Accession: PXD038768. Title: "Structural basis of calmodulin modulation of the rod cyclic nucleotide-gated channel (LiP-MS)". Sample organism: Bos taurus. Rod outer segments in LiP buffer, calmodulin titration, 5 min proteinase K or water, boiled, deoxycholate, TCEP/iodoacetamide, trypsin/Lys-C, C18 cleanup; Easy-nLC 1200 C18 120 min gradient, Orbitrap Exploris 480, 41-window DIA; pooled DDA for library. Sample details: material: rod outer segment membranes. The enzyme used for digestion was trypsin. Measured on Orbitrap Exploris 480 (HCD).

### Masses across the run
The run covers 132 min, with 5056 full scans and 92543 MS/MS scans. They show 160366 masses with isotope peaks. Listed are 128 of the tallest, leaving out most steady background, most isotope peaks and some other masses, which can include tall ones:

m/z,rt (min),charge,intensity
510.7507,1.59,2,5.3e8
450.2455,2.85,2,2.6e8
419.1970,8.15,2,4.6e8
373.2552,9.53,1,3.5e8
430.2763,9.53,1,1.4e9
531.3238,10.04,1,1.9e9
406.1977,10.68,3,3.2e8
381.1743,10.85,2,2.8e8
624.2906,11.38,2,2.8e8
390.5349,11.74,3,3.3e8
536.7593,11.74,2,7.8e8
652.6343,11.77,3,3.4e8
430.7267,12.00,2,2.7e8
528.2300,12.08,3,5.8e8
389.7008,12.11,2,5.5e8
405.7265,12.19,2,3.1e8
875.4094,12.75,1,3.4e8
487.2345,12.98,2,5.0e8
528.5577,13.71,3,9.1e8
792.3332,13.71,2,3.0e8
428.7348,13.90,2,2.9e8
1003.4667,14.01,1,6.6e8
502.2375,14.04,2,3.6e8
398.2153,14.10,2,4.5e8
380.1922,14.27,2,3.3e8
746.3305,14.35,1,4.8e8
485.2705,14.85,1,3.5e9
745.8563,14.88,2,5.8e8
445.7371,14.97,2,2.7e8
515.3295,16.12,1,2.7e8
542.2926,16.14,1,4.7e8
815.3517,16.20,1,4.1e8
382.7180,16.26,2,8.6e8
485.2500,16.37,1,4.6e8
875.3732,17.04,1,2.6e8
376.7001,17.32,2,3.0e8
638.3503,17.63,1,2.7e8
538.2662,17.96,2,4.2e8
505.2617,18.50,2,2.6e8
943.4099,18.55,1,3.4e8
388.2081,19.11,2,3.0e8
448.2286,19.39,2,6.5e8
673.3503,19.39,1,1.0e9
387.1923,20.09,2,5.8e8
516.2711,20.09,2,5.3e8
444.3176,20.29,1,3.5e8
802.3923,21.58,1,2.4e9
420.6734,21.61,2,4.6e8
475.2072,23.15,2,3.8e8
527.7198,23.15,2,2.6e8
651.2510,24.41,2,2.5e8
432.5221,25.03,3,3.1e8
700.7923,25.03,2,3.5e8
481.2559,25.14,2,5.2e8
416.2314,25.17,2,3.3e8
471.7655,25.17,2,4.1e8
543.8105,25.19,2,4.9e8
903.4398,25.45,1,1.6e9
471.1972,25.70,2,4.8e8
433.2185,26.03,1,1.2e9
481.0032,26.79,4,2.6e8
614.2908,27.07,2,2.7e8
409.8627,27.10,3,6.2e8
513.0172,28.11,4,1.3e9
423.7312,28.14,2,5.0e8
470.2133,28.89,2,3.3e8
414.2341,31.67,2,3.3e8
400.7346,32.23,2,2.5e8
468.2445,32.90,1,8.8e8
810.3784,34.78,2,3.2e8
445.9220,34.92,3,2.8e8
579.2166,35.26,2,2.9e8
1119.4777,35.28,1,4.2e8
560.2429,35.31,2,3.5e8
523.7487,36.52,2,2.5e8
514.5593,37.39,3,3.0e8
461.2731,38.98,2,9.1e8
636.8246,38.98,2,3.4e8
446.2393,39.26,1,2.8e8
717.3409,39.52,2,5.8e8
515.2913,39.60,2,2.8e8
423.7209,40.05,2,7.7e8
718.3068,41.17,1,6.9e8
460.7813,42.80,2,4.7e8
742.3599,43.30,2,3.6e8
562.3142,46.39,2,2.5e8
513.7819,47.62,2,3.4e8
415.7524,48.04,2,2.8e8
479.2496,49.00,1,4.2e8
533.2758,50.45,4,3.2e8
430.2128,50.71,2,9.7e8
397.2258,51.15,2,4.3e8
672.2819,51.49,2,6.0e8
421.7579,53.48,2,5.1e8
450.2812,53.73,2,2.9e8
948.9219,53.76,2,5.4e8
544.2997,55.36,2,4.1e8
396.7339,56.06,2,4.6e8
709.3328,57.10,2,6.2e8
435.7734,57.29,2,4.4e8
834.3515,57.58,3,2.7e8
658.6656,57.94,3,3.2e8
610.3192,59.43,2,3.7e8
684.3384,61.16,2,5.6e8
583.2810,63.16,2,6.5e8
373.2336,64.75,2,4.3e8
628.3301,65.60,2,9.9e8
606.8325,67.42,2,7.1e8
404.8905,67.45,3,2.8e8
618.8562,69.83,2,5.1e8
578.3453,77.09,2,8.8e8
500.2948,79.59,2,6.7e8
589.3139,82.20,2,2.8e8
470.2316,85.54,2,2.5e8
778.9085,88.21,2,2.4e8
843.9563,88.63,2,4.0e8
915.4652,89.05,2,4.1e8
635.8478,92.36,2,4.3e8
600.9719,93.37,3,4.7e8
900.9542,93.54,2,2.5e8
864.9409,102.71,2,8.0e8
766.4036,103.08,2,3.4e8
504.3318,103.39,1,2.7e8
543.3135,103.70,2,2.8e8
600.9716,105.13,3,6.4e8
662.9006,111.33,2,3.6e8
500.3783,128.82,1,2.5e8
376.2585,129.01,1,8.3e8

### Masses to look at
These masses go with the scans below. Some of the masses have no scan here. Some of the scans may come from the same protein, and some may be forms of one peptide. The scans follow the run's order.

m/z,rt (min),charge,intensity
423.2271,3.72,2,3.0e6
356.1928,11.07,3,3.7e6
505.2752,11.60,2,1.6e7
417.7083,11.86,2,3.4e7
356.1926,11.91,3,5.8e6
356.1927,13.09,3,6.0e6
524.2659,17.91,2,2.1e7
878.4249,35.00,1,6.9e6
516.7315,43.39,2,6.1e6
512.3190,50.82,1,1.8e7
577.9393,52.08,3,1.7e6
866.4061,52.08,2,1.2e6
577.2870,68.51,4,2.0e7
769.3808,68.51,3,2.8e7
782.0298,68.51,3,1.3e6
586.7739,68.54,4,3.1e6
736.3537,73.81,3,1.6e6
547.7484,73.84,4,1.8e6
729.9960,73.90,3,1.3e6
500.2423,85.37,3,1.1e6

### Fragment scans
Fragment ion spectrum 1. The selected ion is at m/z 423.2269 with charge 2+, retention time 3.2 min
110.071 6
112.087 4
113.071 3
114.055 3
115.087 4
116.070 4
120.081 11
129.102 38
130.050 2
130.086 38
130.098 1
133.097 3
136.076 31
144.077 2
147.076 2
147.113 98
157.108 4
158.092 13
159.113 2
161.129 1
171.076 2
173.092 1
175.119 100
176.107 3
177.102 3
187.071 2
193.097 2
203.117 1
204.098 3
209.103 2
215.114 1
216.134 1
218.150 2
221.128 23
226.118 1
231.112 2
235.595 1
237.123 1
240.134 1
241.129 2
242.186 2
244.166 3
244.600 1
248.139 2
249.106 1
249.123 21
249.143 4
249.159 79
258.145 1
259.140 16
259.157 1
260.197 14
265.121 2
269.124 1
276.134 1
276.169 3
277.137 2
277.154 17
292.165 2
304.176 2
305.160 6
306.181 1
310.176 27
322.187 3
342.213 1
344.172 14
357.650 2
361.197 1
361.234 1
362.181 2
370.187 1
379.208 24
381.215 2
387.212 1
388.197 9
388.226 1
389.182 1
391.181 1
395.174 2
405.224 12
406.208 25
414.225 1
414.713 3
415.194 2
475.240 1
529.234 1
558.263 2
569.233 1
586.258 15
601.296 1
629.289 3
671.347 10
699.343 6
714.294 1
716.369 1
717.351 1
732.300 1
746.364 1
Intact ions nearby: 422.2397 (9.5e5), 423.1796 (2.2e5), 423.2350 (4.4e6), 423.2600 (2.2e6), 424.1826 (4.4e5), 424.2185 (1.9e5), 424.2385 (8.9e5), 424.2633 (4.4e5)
Fragment ions:
- 112.087: R-NH3 immonium
- 129.102: y1-H2O
- 130.086: y1-NH3
- 147.113: y1
- 216.134: y4 2+
- 242.186: y2-H2O
- 260.197: y2
- 265.121: b4 2+
- 269.124: b2-NH3
- 414.225: precursor-H2O 2+
- 414.713: precursor-NH3 2+
- 415.194: b3
- 529.234: b4
- 558.263: a5
- 569.233: b5-NH3
- 586.258: b5
- 671.347: a6
- 699.343: b6
Proposed sequence: REENGLK (prob. 85%)
Source protein: Glutamine synthetase (GLUL, P15103)

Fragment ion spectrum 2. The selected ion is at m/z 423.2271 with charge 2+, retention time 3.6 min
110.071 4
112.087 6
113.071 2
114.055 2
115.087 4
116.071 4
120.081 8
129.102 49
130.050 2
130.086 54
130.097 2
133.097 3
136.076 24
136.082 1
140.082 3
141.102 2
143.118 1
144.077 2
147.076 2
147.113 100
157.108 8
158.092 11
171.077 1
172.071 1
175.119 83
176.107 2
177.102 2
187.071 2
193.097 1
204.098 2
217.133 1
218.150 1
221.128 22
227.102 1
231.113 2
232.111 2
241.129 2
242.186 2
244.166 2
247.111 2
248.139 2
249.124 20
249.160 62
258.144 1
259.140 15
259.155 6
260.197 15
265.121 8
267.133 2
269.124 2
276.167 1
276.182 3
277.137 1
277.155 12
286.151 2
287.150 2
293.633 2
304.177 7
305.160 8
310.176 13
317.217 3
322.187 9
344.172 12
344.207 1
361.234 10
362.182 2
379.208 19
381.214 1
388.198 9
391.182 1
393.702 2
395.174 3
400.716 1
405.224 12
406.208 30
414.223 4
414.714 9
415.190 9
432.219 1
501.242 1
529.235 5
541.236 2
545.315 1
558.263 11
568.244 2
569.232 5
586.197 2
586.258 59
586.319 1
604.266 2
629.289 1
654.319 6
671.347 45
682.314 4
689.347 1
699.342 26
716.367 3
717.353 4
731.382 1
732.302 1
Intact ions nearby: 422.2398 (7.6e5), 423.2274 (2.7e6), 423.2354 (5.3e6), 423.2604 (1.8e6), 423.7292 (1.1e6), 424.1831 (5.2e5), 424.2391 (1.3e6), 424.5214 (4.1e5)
The same precursor as scan 1 and at about the same time. Recurring here: scan 1's b3, b4, b4 2+, b5, b6, y1 and y2.
Fragment ions:
- 112.087: R-NH3 immonium
- 129.102: y1-H2O
- 130.086: y1-NH3
- 147.113: y1
- 242.186: y2-H2O
- 260.197: y2
- 265.121: b4 2+
- 269.124: b2-NH3
- 286.151: b2
- 293.633: b5 2+
- 317.217: y3
- 414.223: precursor-H2O 2+
- 414.714: precursor-NH3 2+
- 415.190: b3
- 501.242: a4
- 529.235: b4
- 558.263: a5
- 568.244: b5-H2O
- 569.232: b5-NH3
- 586.258: b5
- 671.347: a6
- 682.314: b6-NH3
- 689.347: y6
- 699.342: b6
Proposed sequence: REENGLK (prob. 99%)
Source protein: Glutamine synthetase (GLUL, P15103)

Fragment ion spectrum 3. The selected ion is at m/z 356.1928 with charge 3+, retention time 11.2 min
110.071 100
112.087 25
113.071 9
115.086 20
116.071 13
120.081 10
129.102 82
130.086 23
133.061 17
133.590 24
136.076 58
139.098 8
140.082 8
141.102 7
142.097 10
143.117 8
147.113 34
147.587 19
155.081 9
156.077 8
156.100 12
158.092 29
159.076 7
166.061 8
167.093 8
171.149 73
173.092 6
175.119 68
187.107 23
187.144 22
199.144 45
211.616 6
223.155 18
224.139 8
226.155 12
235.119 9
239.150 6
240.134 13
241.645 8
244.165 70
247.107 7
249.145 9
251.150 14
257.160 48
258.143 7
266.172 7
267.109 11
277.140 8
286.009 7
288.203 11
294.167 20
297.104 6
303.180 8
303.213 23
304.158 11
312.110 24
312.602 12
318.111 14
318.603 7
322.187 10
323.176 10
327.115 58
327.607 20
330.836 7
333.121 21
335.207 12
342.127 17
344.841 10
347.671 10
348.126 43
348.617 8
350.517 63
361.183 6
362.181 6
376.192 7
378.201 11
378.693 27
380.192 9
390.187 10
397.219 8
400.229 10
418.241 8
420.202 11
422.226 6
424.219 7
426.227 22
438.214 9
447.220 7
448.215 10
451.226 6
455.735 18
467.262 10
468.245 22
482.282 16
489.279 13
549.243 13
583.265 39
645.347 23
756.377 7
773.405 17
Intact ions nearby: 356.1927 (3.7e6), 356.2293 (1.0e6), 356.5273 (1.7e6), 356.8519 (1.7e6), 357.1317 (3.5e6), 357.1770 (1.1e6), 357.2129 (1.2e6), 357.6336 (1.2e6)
Fragment ions:
- 110.071: H immonium
- 112.087: R-NH3 immonium
- 136.076: Y immonium
- 147.587: b2 2+
- 158.092: y1-NH3
- 175.119: y1
- 211.616: b3 2+
- 241.645: y3 2+
- 266.172: a2
- 277.140: b2-NH3
- 288.203: y2
- 294.167: b2
- 304.158: y6 3+
- 323.176: y4 2+
- 350.517: precursor-NH3 3+
- 378.693: y5-NH3 2+
- 390.187: b5 2+
- 422.226: b3
- 438.214: b6-NH3 2+
- 447.220: y6-NH3 2+
- 455.735: y6 2+
- 482.282: y3
- 645.347: y4
- 756.377: y5-NH3
- 773.405: y5
Proposed sequence: RHQYH[+57.0215]IR (prob. 90%)
Source protein: Glutamine synthetase (GLUL, P15103)

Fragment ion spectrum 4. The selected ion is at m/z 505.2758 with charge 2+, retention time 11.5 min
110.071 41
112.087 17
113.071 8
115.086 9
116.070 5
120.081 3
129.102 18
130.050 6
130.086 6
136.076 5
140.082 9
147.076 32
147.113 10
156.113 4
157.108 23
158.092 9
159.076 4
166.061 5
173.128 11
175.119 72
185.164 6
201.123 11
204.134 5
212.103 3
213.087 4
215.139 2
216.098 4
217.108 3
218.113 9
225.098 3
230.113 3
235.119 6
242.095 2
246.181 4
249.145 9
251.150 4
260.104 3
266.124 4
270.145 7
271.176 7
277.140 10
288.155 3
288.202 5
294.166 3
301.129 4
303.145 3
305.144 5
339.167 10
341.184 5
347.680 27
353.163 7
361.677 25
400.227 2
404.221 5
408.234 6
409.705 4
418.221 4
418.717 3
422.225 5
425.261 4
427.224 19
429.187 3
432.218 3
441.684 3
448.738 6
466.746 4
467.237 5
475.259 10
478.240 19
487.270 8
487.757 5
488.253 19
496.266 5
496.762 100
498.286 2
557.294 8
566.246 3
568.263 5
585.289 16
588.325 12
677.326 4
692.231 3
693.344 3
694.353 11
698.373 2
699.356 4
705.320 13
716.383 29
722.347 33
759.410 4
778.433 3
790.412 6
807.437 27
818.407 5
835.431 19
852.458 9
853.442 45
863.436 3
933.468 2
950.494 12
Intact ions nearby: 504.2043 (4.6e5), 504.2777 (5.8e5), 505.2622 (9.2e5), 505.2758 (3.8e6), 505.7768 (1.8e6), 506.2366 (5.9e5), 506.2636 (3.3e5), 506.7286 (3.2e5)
Compared with scan 3, this peptide measures about 57.02 Da lighter. Recurring here: scan 3's b2, b3, y1 and y2. Shifted by that mass, divided by the ion's charge: that scan's b5 2+ to 361.677, y3 to 425.261, y4 to 588.325, y5 to 716.383, y6 2+ to 427.224.
Fragment ions:
- 110.071: H immonium
- 112.087: R-NH3 immonium
- 136.076: Y immonium
- 157.108: y1-H2O
- 158.092: y1-NH3
- 175.119: y1
- 251.150: int. HI
- 266.124: int. HQ
- 271.176: y2-NH3
- 277.140: b2-NH3
- 288.202: y2
- 294.166: b2
- 301.129: int. YH
- 353.163: b5-NH3 2+
- 361.677: b5 2+
- 408.234: y3-NH3
- 409.705: b6-NH3 2+
- 418.221: b6 2+
- 422.225: b3
- 425.261: y3
- 427.224: y6 2+
- 429.187: int. HQY
- 496.266: precursor-H2O 2+
- 496.762: precursor-NH3 2+
- 557.294: a4
- 566.246: int. HQYH
- 568.263: b4-NH3
- 585.289: b4
- 588.325: y4
- 694.353: a5
- 699.356: y5-NH3
- 705.320: b5-NH3
- 716.383: y5
- 722.347: b5
- 807.437: a6
- 818.407: b6-NH3
- 835.431: b6
- 853.442: y6
Proposed sequence: RHQYHIR (prob. 99%)
Source protein: Glutamine synthetase (GLUL, P15103)

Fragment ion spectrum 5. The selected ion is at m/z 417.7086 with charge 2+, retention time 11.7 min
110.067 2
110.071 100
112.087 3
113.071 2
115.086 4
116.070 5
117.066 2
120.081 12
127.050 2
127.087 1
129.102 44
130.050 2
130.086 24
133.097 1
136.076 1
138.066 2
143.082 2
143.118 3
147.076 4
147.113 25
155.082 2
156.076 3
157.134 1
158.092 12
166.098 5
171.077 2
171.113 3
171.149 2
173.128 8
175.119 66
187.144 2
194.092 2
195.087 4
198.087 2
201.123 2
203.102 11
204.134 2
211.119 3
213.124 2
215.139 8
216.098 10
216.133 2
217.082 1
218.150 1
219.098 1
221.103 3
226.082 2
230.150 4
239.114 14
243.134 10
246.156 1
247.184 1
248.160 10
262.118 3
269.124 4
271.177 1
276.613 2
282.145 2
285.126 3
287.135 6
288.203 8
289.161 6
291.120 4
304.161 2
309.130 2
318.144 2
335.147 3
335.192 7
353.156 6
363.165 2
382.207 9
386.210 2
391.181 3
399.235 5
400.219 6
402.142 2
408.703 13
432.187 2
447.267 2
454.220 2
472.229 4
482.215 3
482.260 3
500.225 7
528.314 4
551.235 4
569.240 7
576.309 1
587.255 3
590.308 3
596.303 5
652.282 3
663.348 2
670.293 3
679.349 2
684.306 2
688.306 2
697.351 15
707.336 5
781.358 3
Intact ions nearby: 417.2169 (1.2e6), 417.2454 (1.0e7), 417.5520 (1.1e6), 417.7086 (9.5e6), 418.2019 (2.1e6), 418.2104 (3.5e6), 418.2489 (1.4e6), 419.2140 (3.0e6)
Fragment ions:
- 110.071: H immonium
- 120.081: F immonium
- 129.102: y1-H2O
- 130.086: y1-NH3
- 147.113: y1
- 198.087: int. TN-H2O
- 211.119: a2
- 216.098: int. TN
- 221.103: b2-H2O
- 230.150: y2-H2O
- 239.114: b2
- 248.160: y2
- 262.118: int. NF
- 285.126: b5-H2O 2+
- 335.147: b3-H2O
- 335.192: y3
- 353.156: b3
- 363.165: int. TNF
- 408.703: precursor-H2O 2+
- 472.229: a4
- 482.215: b4-H2O
- 482.260: y4
- 500.225: b4
- 587.255: b5
- 596.303: y5
- 670.293: b6-H2O
- 688.306: b6
- 697.351: y6
Proposed sequence: HTNFSTK (prob. 99%)
Source protein: Glutamine synthetase (GLUL, P15103)

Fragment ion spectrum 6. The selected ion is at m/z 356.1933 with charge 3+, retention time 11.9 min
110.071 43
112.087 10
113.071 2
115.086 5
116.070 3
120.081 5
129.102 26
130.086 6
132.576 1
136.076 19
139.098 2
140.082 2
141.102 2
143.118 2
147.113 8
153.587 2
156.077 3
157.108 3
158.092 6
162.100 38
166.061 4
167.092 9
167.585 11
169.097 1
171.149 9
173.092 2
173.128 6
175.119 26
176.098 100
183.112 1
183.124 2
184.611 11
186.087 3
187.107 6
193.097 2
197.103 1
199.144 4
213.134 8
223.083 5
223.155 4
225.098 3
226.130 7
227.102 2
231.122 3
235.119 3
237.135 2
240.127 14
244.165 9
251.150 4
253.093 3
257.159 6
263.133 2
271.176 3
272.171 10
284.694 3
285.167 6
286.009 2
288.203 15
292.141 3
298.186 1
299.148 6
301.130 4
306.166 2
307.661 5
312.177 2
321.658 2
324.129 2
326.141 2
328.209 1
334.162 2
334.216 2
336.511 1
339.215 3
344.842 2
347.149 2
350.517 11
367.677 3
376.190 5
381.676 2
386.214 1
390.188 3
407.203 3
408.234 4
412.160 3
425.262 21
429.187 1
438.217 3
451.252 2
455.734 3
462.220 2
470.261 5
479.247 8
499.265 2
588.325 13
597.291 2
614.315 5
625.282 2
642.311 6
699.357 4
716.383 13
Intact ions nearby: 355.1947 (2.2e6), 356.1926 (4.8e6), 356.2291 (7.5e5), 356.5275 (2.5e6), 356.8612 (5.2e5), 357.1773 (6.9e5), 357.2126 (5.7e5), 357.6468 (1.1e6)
The same precursor as scan 3. A modification may sit on another residue here, which would move the fragments between the two sites. Recurring here: scan 3's b5 2+, y1, y2 and y6 2+.
Fragment ions:
- 110.071: H immonium
- 112.087: R-NH3 immonium
- 136.076: Y immonium
- 157.108: y1-H2O
- 158.092: y1-NH3
- 167.092: b2-H2O 2+
- 167.585: b2-NH3 2+
- 175.119: y1
- 176.098: b2 2+
- 213.134: y3 2+
- 223.155: int. HI-CO
- 231.122: b3-H2O 2+
- 240.127: b3 2+
- 251.150: int. HI
- 271.176: y2-NH3
- 288.203: y2
- 301.130: int. YH
- 321.658: b4 2+
- 334.162: b2-NH3
- 350.517: precursor-NH3 3+
- 381.676: b5-NH3 2+
- 390.188: b5 2+
- 408.234: y3-NH3
- 425.262: y3
- 429.187: int. QYH
- 438.217: b6-NH3 2+
- 451.252: a3
- 455.734: y6 2+
- 462.220: b3-NH3
- 479.247: b3
- 588.325: y4
- 614.315: a4
- 625.282: b4-NH3
- 642.311: b4
- 699.357: y5-NH3
- 716.383: y5
Proposed sequence: RH[+57.0215]QYHIR (prob. 75%); alternatively [+57.0215]-RHQYHIR (prob. 10%)
Too few site-determining ions to place the modification firmly.
Source protein: Glutamine synthetase (GLUL, P15103)

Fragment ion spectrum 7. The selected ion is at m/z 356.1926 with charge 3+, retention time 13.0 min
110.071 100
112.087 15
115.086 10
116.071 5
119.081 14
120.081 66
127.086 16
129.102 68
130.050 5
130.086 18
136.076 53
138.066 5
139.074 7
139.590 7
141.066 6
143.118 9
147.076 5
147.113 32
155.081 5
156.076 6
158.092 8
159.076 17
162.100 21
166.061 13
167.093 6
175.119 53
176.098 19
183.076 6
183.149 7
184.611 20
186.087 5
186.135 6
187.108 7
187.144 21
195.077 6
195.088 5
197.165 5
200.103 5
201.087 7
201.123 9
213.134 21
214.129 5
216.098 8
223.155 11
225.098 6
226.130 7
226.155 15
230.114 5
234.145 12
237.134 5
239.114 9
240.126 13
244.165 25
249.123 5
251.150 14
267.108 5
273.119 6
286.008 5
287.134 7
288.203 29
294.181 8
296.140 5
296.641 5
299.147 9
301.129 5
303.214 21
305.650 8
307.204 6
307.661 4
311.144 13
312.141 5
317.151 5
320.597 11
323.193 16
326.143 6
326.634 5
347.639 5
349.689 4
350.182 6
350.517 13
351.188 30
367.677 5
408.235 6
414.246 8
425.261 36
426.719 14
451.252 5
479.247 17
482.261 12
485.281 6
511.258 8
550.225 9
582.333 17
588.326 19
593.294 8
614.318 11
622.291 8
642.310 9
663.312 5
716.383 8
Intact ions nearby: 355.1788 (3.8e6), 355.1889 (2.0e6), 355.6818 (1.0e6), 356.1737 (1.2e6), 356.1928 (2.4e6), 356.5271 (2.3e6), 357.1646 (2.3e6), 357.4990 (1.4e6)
Against scan 4, this peptide measures about 57.02 Da heavier. Recurring here: that scan's y1, y2, y3, y4 and y5. Moved by the same mass: that scan's b2 to 351.188, b3 to 479.247, b4 to 642.310.
Fragment ions:
- 110.071: H immonium
- 112.087: R-NH3 immonium
- 136.076: Y immonium
- 158.092: y1-NH3
- 167.093: b2-H2O 2+
- 175.119: y1
- 176.098: b2 2+
- 213.134: y3 2+
- 240.126: b3 2+
- 288.203: y2
- 323.193: a2
- 350.182: y5-NH3 2+
- 350.517: precursor-NH3 3+
- 351.188: b2
- 408.235: y3-NH3
- 425.261: y3
- 451.252: a3
- 479.247: b3
- 588.326: y4
- 614.318: a4
- 642.310: b4
- 716.383: y5
Proposed sequence: RH[+57.0215]QYHIR (prob. 55%); alternatively [+57.0215]-RHQYHIR (prob. 30%)
Too few site-determining ions to place the modification firmly.
Source protein: Glutamine synthetase (GLUL, P15103)

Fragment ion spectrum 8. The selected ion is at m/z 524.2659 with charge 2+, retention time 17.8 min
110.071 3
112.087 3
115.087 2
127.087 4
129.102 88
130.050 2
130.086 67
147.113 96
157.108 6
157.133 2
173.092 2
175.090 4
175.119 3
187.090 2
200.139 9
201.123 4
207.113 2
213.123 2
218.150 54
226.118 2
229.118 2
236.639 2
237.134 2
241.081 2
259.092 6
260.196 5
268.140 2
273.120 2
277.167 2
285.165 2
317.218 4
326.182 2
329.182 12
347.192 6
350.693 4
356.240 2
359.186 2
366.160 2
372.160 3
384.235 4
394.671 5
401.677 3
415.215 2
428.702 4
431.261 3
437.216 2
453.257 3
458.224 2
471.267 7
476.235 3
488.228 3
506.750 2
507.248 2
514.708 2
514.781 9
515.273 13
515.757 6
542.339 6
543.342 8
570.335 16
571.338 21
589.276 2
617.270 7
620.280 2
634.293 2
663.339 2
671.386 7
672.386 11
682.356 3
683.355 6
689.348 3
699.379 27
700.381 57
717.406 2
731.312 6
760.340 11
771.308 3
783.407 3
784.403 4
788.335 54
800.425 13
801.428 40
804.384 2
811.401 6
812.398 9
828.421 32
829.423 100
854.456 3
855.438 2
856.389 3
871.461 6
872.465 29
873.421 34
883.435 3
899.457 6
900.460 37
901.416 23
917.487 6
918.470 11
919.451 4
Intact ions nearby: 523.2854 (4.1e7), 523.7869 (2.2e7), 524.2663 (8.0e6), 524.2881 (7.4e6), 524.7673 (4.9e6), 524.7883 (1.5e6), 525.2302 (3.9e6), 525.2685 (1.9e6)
Compared with scan 2, the neutral mass is about 202.08 Da heavier. The peaks in common include that scan's y1, y2, y3 and y6. Moved by the same mass, divided by the ion's charge: that scan's b2 to 488.228 (b4 here), b3 to 617.270 (b5 here), b4 to 731.312 (b6 here), b4 2+ to 366.160 (b6 2+ here), b5 to 788.335 (b7 here).
Fragment ions:
- 112.087: R-NH3 immonium
- 129.102: y1-H2O
- 130.086: y1-NH3
- 147.113: y1
- 175.090: a2
- 260.196: y2
- 317.218: y3
- 359.186: b3
- 366.160: b6 2+
- 394.671: b7 2+
- 431.261: y4
- 488.228: b4
- 515.757: precursor-NH3 2+
- 589.276: a5
- 617.270: b5
- 689.348: y6
- 731.312: b6
- 760.340: a7
- 771.308: b7-NH3
- 788.335: b7
- 828.421: y7-NH3
- 873.421: a8
- 901.416: b8
Proposed sequence: AMREENGLK (prob. 99%)
Source protein: Glutamine synthetase (GLUL, P15103)
Probably mixed in: RQVSVEEAK (2+, m/z 523.29): y2 218.150, b2 285.165, y3 347.192, b3 384.235, b4 471.267, y4 476.235, b5 570.335, b6 699.379, b8 899.457

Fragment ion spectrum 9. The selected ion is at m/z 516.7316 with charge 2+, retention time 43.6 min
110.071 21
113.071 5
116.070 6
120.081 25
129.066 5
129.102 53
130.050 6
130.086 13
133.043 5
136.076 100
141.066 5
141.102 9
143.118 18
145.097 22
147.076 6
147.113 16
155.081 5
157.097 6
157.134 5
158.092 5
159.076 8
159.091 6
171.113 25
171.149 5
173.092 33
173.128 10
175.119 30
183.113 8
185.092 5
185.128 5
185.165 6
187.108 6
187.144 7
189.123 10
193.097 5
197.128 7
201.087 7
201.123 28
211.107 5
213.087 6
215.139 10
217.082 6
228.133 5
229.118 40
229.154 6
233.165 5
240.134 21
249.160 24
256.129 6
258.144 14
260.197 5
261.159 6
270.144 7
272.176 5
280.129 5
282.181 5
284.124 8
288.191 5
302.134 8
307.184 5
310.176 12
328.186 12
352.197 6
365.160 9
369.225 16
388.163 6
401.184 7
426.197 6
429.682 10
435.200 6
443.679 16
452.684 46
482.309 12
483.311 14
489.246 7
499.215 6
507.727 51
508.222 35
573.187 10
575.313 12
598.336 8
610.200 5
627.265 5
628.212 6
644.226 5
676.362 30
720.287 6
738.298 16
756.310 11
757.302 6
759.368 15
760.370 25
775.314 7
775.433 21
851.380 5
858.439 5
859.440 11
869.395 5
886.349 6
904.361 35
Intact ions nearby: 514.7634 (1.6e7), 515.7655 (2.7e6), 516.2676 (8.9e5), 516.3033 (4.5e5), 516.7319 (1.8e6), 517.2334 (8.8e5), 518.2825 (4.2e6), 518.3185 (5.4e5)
Fragment ions:
- 129.102: y1-H2O
- 130.086: y1-NH3
- 136.076: Y immonium
- 147.113: y1
- 249.160: a2
- 258.144: y2-H2O
- 426.197: y7-H2O 2+
- 435.200: y7 2+
- 507.727: precursor-H2O 2+
- 508.222: precursor-NH3 2+
- 573.187: b4
- 627.265: y5
- 644.226: b5
- 738.298: y6-H2O
- 756.310: y6
- 757.302: b6
- 851.380: y7-H2O
- 869.395: y7
- 886.349: b7
Proposed sequence: YIEEAIEK + a calcium ion in place of two protons (+37.947 Da) (site open) (prob. 75%)
Source protein: Glutamine synthetase (GLUL, P15103), if the peptide is right

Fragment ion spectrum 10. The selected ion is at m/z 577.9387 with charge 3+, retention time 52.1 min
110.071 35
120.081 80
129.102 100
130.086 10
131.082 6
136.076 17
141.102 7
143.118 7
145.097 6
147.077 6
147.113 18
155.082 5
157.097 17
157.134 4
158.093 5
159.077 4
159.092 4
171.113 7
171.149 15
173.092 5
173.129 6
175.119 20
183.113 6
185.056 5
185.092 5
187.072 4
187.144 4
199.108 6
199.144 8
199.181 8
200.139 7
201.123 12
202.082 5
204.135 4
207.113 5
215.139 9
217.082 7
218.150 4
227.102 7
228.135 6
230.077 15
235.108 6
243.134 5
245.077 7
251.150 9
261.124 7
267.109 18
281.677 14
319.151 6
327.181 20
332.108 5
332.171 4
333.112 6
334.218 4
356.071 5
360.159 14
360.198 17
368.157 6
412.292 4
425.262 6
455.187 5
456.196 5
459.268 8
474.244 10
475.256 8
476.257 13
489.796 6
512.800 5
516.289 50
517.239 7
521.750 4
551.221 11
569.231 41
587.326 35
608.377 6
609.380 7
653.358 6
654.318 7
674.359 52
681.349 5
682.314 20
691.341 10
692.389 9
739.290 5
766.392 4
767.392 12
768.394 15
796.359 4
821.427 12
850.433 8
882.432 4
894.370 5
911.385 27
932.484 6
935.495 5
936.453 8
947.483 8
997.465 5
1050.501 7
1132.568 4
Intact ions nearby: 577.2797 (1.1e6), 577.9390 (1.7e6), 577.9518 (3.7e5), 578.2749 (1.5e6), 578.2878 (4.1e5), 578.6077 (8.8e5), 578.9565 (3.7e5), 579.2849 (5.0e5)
Fragment ions:
- 110.071: H immonium
- 120.081: F immonium
- 129.102: int. GV-CO
- 131.082: int. SA-CO
- 143.118: int. VA-CO
- 157.097: int. GV
- 158.093: y1-NH3
- 159.077: int. SA
- 171.113: int. VA
- 175.119: y1
- 200.139: int. NI-CO
- 202.082: int. SN
- 207.113: int. FS-CO
- 228.135: int. NI
- 230.077: int. ND
- 235.108: int. FS
- 267.109: b2
- 360.198: y3
- 368.157: b3
- 455.187: b4
- 456.196: b8 2+
- 459.268: y4
- 516.289: y5
- 517.239: y10-NH3 2+
- 551.221: b5-H2O
- 569.231: b5
- 587.326: y6
- 654.318: a6
- 674.359: y7
- 682.314: b6
- 796.359: b7
- 821.427: y8
- 911.385: b8
- 936.453: y9
- 1050.501: y10
Proposed sequence: HETSNINDFSAGVANR (prob. 99%)
Source protein: Glutamine synthetase (GLUL, P15103)

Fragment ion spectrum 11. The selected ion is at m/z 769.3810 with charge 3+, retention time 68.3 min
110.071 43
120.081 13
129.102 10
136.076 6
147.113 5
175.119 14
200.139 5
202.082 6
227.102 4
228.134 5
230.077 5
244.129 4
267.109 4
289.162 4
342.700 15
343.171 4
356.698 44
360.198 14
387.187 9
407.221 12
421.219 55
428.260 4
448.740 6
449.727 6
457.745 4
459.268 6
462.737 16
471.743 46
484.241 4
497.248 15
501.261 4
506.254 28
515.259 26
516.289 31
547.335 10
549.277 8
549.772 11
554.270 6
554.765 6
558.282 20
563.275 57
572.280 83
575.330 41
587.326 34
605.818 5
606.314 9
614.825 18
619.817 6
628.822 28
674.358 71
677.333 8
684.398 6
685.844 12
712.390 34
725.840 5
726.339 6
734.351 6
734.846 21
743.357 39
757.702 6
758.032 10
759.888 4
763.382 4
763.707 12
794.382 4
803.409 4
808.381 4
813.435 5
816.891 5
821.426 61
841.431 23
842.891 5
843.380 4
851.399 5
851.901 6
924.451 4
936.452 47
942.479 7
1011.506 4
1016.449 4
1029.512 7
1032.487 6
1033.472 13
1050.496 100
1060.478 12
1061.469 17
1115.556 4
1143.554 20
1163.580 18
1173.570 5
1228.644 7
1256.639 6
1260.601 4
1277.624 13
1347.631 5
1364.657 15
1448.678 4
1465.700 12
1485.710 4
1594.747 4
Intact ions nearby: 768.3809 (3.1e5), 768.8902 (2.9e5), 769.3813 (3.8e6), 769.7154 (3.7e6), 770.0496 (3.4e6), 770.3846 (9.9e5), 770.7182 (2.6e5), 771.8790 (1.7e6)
Against scan 10, the neutral mass is about 574.33 Da heavier. Shared peaks include scan 10's y3, y4, y5, y6, y7, y8, y9 and y10. Shifted by that mass: scan 10's b2 to 841.431 (b7 here), b3 to 942.479 (b8 here), b4 to 1029.512 (b9 here), b5 to 1143.554 (b10 here), b6 to 1256.639 (b11 here).
Fragment ions:
- 110.071: H immonium
- 120.081: F immonium
- 175.119: y1
- 200.139: int. NI-CO
- 202.082: int. SN
- 228.134: int. NI
- 230.077: int. ND
- 267.109: int. HE
- 289.162: y2
- 343.171: y3-NH3
- 356.698: b6 2+
- 360.198: y3
- 421.219: b7 2+
- 428.260: b4
- 459.268: y4
- 462.737: b8-H2O 2+
- 471.743: b8 2+
- 506.254: b9-H2O 2+
- 515.259: b9 2+
- 516.289: y5
- 547.335: a5
- 563.275: b10-H2O 2+
- 572.280: b10 2+
- 575.330: b5
- 587.326: y6
- 619.817: b11-H2O 2+
- 628.822: b11 2+
- 674.358: y7
- 677.333: b12-NH3 2+
- 684.398: a6
- 685.844: b12 2+
- 712.390: b6
- 734.351: b13-H2O 2+
- 734.846: b13-NH3 2+
- 743.357: b13 2+
- 763.382: precursor-H2O 3+
- 763.707: precursor-NH3 3+
- 803.409: y8-H2O
- 808.381: b14-NH3 2+
- 813.435: a7
- 816.891: b14 2+
- 821.426: y8
- 841.431: b7
- 851.399: b15-H2O 2+
- 851.901: b15-NH3 2+
- 936.452: y9
- 942.479: b8
- 1011.506: b9-H2O
- 1029.512: b9
- 1032.487: y10-H2O
- 1033.472: y10-NH3
- 1050.496: y10
- 1115.556: a10
- 1143.554: b10
- 1163.580: y11
- 1228.644: a11
- 1256.639: b11
- 1260.601: y12-NH3
- 1277.624: y12
- 1347.631: y13-NH3
- 1364.657: y13
- 1448.678: y14-NH3
- 1465.700: y14
- 1485.710: b13
- 1594.747: y15
Proposed sequence: RLTGFHETSNINDFSAGVANR (prob. 99%)
Source protein: Glutamine synthetase (GLUL, P15103)

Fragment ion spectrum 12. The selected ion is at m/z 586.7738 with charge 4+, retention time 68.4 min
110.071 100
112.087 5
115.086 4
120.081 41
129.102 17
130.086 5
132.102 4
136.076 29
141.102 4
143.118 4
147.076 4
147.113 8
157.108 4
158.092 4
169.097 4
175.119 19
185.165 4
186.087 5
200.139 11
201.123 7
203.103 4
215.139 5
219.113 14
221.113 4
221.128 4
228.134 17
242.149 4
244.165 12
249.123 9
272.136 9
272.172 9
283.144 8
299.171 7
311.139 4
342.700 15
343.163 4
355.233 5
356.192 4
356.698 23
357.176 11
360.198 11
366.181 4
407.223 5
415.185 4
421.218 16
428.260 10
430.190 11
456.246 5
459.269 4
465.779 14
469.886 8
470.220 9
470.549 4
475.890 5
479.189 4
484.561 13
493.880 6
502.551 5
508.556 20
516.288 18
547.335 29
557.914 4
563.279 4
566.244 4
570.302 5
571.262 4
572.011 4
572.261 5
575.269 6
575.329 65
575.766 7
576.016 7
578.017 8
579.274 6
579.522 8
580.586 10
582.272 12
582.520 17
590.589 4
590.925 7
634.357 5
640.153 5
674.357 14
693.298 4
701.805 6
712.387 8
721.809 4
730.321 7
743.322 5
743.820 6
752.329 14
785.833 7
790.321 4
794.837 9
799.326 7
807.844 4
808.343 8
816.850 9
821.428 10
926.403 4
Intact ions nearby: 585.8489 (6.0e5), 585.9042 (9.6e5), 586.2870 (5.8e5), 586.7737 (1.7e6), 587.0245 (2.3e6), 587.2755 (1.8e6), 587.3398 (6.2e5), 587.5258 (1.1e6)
Relative to scan 11, the neutral mass is about 37.94 Da heavier. The peaks in common include scan 11's b6 2+, b7 2+, y1, y3, y4, y5, y7 and y8.
Fragment ions:
- 110.071: H immonium
- 112.087: R-NH3 immonium
- 120.081: F immonium
- 157.108: y1-H2O
- 158.092: y1-NH3
- 175.119: y1
- 186.087: int. AN
- 200.139: int. NI-CO
- 215.139: int. LT
- 228.134: int. NI
- 272.136: y2-NH3
- 299.171: int. AGVA
- 356.698: b6 2+
- 360.198: y3
- 421.218: b7 2+
- 428.260: b4
- 459.269: y4
- 479.189: y9-NH3 2+
- 508.556: b13 3+
- 516.288: y5
- 547.335: a5
- 563.279: b10-H2O 2+
- 570.302: y6-NH3
- 575.329: b5
- 582.272: precursor-H2O 4+
- 582.520: precursor-NH3 4+
- 590.589: y16 3+
- 590.925: y16 3+ iso1
- 674.357: y7
- 693.298: y13-NH3 2+
- 701.805: y13 2+
- 712.387: b6
- 743.322: y14-H2O 2+
- 743.820: y14-NH3 2+
- 752.329: y14 2+
- 807.844: y15-H2O 2+
- 808.343: y15-NH3 2+
- 816.850: y15 2+
- 821.428: y8
Proposed sequence: RLTGFHETSNINDFSAGVANR and a calcium ion in place of two protons (+37.947 Da), position not fixed by the fragments (prob. 90%)
Source protein: Glutamine synthetase (GLUL, P15103)

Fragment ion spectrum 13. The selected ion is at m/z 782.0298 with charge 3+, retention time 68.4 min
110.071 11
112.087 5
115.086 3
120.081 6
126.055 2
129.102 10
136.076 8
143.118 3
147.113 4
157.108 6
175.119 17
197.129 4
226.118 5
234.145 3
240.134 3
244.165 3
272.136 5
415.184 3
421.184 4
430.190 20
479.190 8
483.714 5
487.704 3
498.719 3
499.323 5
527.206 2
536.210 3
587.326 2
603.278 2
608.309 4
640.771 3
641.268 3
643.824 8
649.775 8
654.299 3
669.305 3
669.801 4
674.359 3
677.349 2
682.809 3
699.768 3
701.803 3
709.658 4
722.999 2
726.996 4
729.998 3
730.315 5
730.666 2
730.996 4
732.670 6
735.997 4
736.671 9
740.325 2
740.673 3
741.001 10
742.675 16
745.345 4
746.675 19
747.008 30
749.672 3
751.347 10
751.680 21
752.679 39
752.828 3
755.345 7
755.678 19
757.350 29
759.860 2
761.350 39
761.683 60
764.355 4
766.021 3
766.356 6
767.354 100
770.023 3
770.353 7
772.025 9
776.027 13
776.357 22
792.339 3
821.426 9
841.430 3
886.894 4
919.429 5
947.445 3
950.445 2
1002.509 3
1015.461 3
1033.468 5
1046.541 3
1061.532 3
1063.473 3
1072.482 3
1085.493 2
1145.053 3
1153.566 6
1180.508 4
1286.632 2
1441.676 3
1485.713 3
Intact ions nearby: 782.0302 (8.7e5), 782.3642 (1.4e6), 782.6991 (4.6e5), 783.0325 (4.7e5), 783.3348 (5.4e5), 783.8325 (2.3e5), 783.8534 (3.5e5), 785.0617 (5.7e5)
Fragment ions:
- 110.071: H immonium
- 112.087: R-NH3 immonium
- 120.081: F immonium
- 157.108: y1-H2O
- 175.119: y1
- 272.136: y2-NH3
- 479.190: y9-NH3 2+
- 487.704: y9 2+
- 536.210: y10-NH3 2+
- 587.326: y6
- 649.775: y12-NH3 2+
- 674.359: y7
- 701.803: y13 2+
- 729.998: y20 3+
- 776.027: precursor-H2O 3+
- 776.357: precursor-NH3 3+
- 821.426: y8
- 841.430: b7
- 1085.493: b20 2+
Proposed sequence: RLTGFHETSNINDFSAGVANR plus a calcium ion in place of two protons (+37.947 Da), site not determined (prob. 40%)
Source protein: Glutamine synthetase (GLUL, P15103), if the peptide is right

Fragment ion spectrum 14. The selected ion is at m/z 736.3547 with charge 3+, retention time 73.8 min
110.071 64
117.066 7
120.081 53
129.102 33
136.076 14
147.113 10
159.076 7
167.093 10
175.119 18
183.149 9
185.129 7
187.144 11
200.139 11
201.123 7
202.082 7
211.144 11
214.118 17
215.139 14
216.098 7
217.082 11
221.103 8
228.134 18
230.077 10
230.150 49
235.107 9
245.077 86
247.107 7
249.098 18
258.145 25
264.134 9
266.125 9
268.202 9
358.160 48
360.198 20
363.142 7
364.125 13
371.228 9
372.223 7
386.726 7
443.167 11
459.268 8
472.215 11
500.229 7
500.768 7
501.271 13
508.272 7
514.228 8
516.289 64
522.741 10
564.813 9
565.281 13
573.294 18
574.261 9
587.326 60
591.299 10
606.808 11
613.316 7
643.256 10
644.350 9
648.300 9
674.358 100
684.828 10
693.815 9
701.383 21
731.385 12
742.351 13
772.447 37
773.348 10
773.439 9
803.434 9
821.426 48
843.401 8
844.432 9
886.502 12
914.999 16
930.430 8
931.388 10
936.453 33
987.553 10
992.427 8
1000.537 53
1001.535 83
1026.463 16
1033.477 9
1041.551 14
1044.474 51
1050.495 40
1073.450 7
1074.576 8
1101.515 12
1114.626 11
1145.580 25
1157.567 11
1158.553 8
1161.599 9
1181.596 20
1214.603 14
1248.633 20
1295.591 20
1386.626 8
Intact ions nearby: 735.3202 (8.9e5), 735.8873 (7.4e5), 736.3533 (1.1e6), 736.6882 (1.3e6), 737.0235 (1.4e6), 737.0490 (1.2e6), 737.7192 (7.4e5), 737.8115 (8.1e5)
Compared with scan 11, this peptide measures about 99.08 Da lighter. The peaks in common include that scan's y3, y4, y5, y6, y7, y8, y9 and y10. Moved by the same mass, divided by the ion's charge: that scan's b7 to 742.351 (b6 here), b8 to 843.401 (b7 here), b9 to 930.430 (b8 here), b10 to 1044.474 (b9 here), b10 2+ to 522.741 (b9 2+ here).
Fragment ions:
- 110.071: H immonium
- 120.081: F immonium
- 175.119: y1
- 187.144: a2
- 215.139: b2
- 216.098: int. SAG
- 228.134: int. AGV
- 360.198: y3
- 459.268: y4
- 514.228: b9-NH3 2+
- 516.289: y5
- 522.741: b9 2+
- 573.294: y11-H2O 2+
- 587.326: y6
- 674.358: y7
- 693.815: b12 2+
- 742.351: b6
- 821.426: y8
- 843.401: b7
- 930.430: b8
- 936.453: y9
- 1026.463: b9-H2O
- 1033.477: y10-NH3
- 1044.474: b9
- 1050.495: y10
- 1157.567: b10
- 1386.626: b12
Proposed sequence: LTGFH[+57.0215]ETSNINDFSAGVANR (prob. 65%)
Source protein: Glutamine synthetase (GLUL, P15103), if the peptide is right

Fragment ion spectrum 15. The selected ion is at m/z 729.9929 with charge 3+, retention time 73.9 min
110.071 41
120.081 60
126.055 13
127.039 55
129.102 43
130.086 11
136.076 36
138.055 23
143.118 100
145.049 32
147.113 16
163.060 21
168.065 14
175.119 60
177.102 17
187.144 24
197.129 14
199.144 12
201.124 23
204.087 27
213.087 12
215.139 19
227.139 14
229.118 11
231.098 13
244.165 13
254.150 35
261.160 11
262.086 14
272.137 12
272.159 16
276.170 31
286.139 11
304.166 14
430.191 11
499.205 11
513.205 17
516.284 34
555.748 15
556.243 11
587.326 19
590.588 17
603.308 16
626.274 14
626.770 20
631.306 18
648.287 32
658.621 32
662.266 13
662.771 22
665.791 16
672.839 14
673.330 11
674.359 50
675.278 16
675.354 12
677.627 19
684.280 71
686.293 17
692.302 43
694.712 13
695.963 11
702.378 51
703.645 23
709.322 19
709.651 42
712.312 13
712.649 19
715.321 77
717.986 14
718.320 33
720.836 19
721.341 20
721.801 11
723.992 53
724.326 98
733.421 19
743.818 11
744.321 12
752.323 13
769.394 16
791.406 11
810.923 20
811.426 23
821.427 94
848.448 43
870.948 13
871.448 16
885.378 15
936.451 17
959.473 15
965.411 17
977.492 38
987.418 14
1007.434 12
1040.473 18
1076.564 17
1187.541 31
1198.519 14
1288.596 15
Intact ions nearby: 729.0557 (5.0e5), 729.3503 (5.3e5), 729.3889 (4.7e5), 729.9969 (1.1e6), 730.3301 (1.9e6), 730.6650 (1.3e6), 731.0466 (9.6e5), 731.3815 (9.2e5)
Against scan 12, this peptide measures about 156.11 Da lighter. The peaks in common include scan 12's y1, y5, y7 and y8. Shifted by that mass: scan 12's b4 to 272.159 (b3 here).
Fragment ions:
- 110.071: H immonium
- 120.081: F immonium
- 175.119: y1
- 187.144: a2
- 197.129: b2-H2O
- 215.139: b2
- 244.165: a3
- 254.150: b3-H2O
- 272.137: y2-NH3
- 272.159: b3
- 513.205: b9 2+
- 516.284: y5
- 587.326: y6
- 626.770: b11 2+
- 658.621: y18 3+
- 674.359: y7
- 675.278: b12-H2O 2+
- 684.280: b12 2+
- 692.302: y19 3+
- 723.992: precursor-H2O 3+
- 724.326: precursor-NH3 3+
- 821.427: y8
- 885.378: y16 2+
- 936.451: y9
- 987.418: y18 2+
- 1007.434: b19 2+
Proposed sequence: LTGFHETSNINDFSAGVANR plus a calcium ion in place of two protons (+37.947 Da), site not determined (prob. 90%)
Source protein: Glutamine synthetase (GLUL, P15103)

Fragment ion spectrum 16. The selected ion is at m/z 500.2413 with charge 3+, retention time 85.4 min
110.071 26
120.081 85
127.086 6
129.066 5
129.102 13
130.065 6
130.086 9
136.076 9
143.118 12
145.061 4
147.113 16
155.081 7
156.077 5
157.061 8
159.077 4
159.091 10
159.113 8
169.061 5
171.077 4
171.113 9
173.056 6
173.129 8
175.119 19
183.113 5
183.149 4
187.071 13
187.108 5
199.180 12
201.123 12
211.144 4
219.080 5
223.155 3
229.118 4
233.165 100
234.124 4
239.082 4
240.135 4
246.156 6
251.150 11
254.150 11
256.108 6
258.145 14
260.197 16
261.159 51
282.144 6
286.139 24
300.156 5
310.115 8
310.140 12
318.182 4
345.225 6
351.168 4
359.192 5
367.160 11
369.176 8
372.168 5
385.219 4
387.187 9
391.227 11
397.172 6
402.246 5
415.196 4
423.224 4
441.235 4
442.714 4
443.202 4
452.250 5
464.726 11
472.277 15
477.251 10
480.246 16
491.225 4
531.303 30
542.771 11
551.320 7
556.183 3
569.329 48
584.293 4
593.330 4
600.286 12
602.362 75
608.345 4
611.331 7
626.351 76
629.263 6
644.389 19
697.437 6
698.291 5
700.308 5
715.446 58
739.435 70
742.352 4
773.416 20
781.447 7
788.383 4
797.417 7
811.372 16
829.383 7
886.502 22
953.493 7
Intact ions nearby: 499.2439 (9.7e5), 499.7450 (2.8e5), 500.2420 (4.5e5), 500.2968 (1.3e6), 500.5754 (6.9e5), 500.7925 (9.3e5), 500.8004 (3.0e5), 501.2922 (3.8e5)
Fragment ions:
- 110.071: H immonium
- 159.077: a2
- 159.091: W immonium
- 169.061: b2-H2O
- 175.119: y1
- 187.071: b2
- 246.156: y2
- 282.144: b3-H2O
- 300.156: b3
- 345.225: y3
- 391.227: y6 2+
- 397.172: b4-H2O
- 477.251: y8 2+
- 531.303: y4
- 542.771: y9 2+
- 600.286: y10 2+
- 644.389: y5
- 781.447: y6
- 953.493: y8
Proposed sequence: EGIDMGDHLWVAR (prob. 99%)
Source protein: Glutamine synthetase (GLUL, P15103)

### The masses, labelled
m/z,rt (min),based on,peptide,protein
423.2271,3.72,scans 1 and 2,REENGLK,GLUL
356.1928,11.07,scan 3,RHQYH[+57.0215]IR,GLUL
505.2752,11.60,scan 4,RHQYHIR,GLUL
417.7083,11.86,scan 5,HTNFSTK,GLUL
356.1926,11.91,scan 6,RH[+57.0215]QYHIR (site uncertain),GLUL
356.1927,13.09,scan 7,RH[+57.0215]QYHIR (site uncertain),GLUL
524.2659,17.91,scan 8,AMREENGLK,GLUL
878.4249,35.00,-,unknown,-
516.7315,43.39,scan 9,YIEEAIEK with a calcium ion in place of two protons (+37.947 Da); the site is not settled (uncertain),"GLUL, if the peptide is right"
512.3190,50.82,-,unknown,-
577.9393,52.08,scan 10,HETSNINDFSAGVANR,GLUL
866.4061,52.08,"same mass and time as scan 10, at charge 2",HETSNINDFSAGVANR,GLUL
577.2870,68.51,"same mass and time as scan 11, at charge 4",RLTGFHETSNINDFSAGVANR,GLUL
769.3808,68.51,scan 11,RLTGFHETSNINDFSAGVANR,GLUL
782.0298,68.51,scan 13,"RLTGFHETSNINDFSAGVANR and a calcium ion in place of two protons (+37.947 Da), position not fixed by the fragments (only a guess)","GLUL, if the peptide is right"
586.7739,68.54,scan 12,RLTGFHETSNINDFSAGVANR + a calcium ion in place of two protons (+37.947 Da) (site open),GLUL
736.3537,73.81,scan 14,LTGFH[+57.0215]ETSNINDFSAGVANR (uncertain),"GLUL, if the peptide is right"
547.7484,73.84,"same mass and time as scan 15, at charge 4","LTGFHETSNINDFSAGVANR, carrying a calcium ion in place of two protons (+37.947 Da) at an undetermined site",GLUL
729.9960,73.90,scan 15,"LTGFHETSNINDFSAGVANR and a calcium ion in place of two protons (+37.947 Da), position not fixed by the fragments",GLUL
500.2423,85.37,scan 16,EGIDMGDHLWVAR,GLUL

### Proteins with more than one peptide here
- Scans 1, 2, 3, 4, 5, 6, 7, 8, 10, 11, 12, 15 and 16: 8 peptides of Glutamine synthetase (GLUL, P15103). These scans cover residues 210-222, 253-268, 280-286 and 299-319 of its 373 residues. Scans 9, 13 and 14 may belong here too.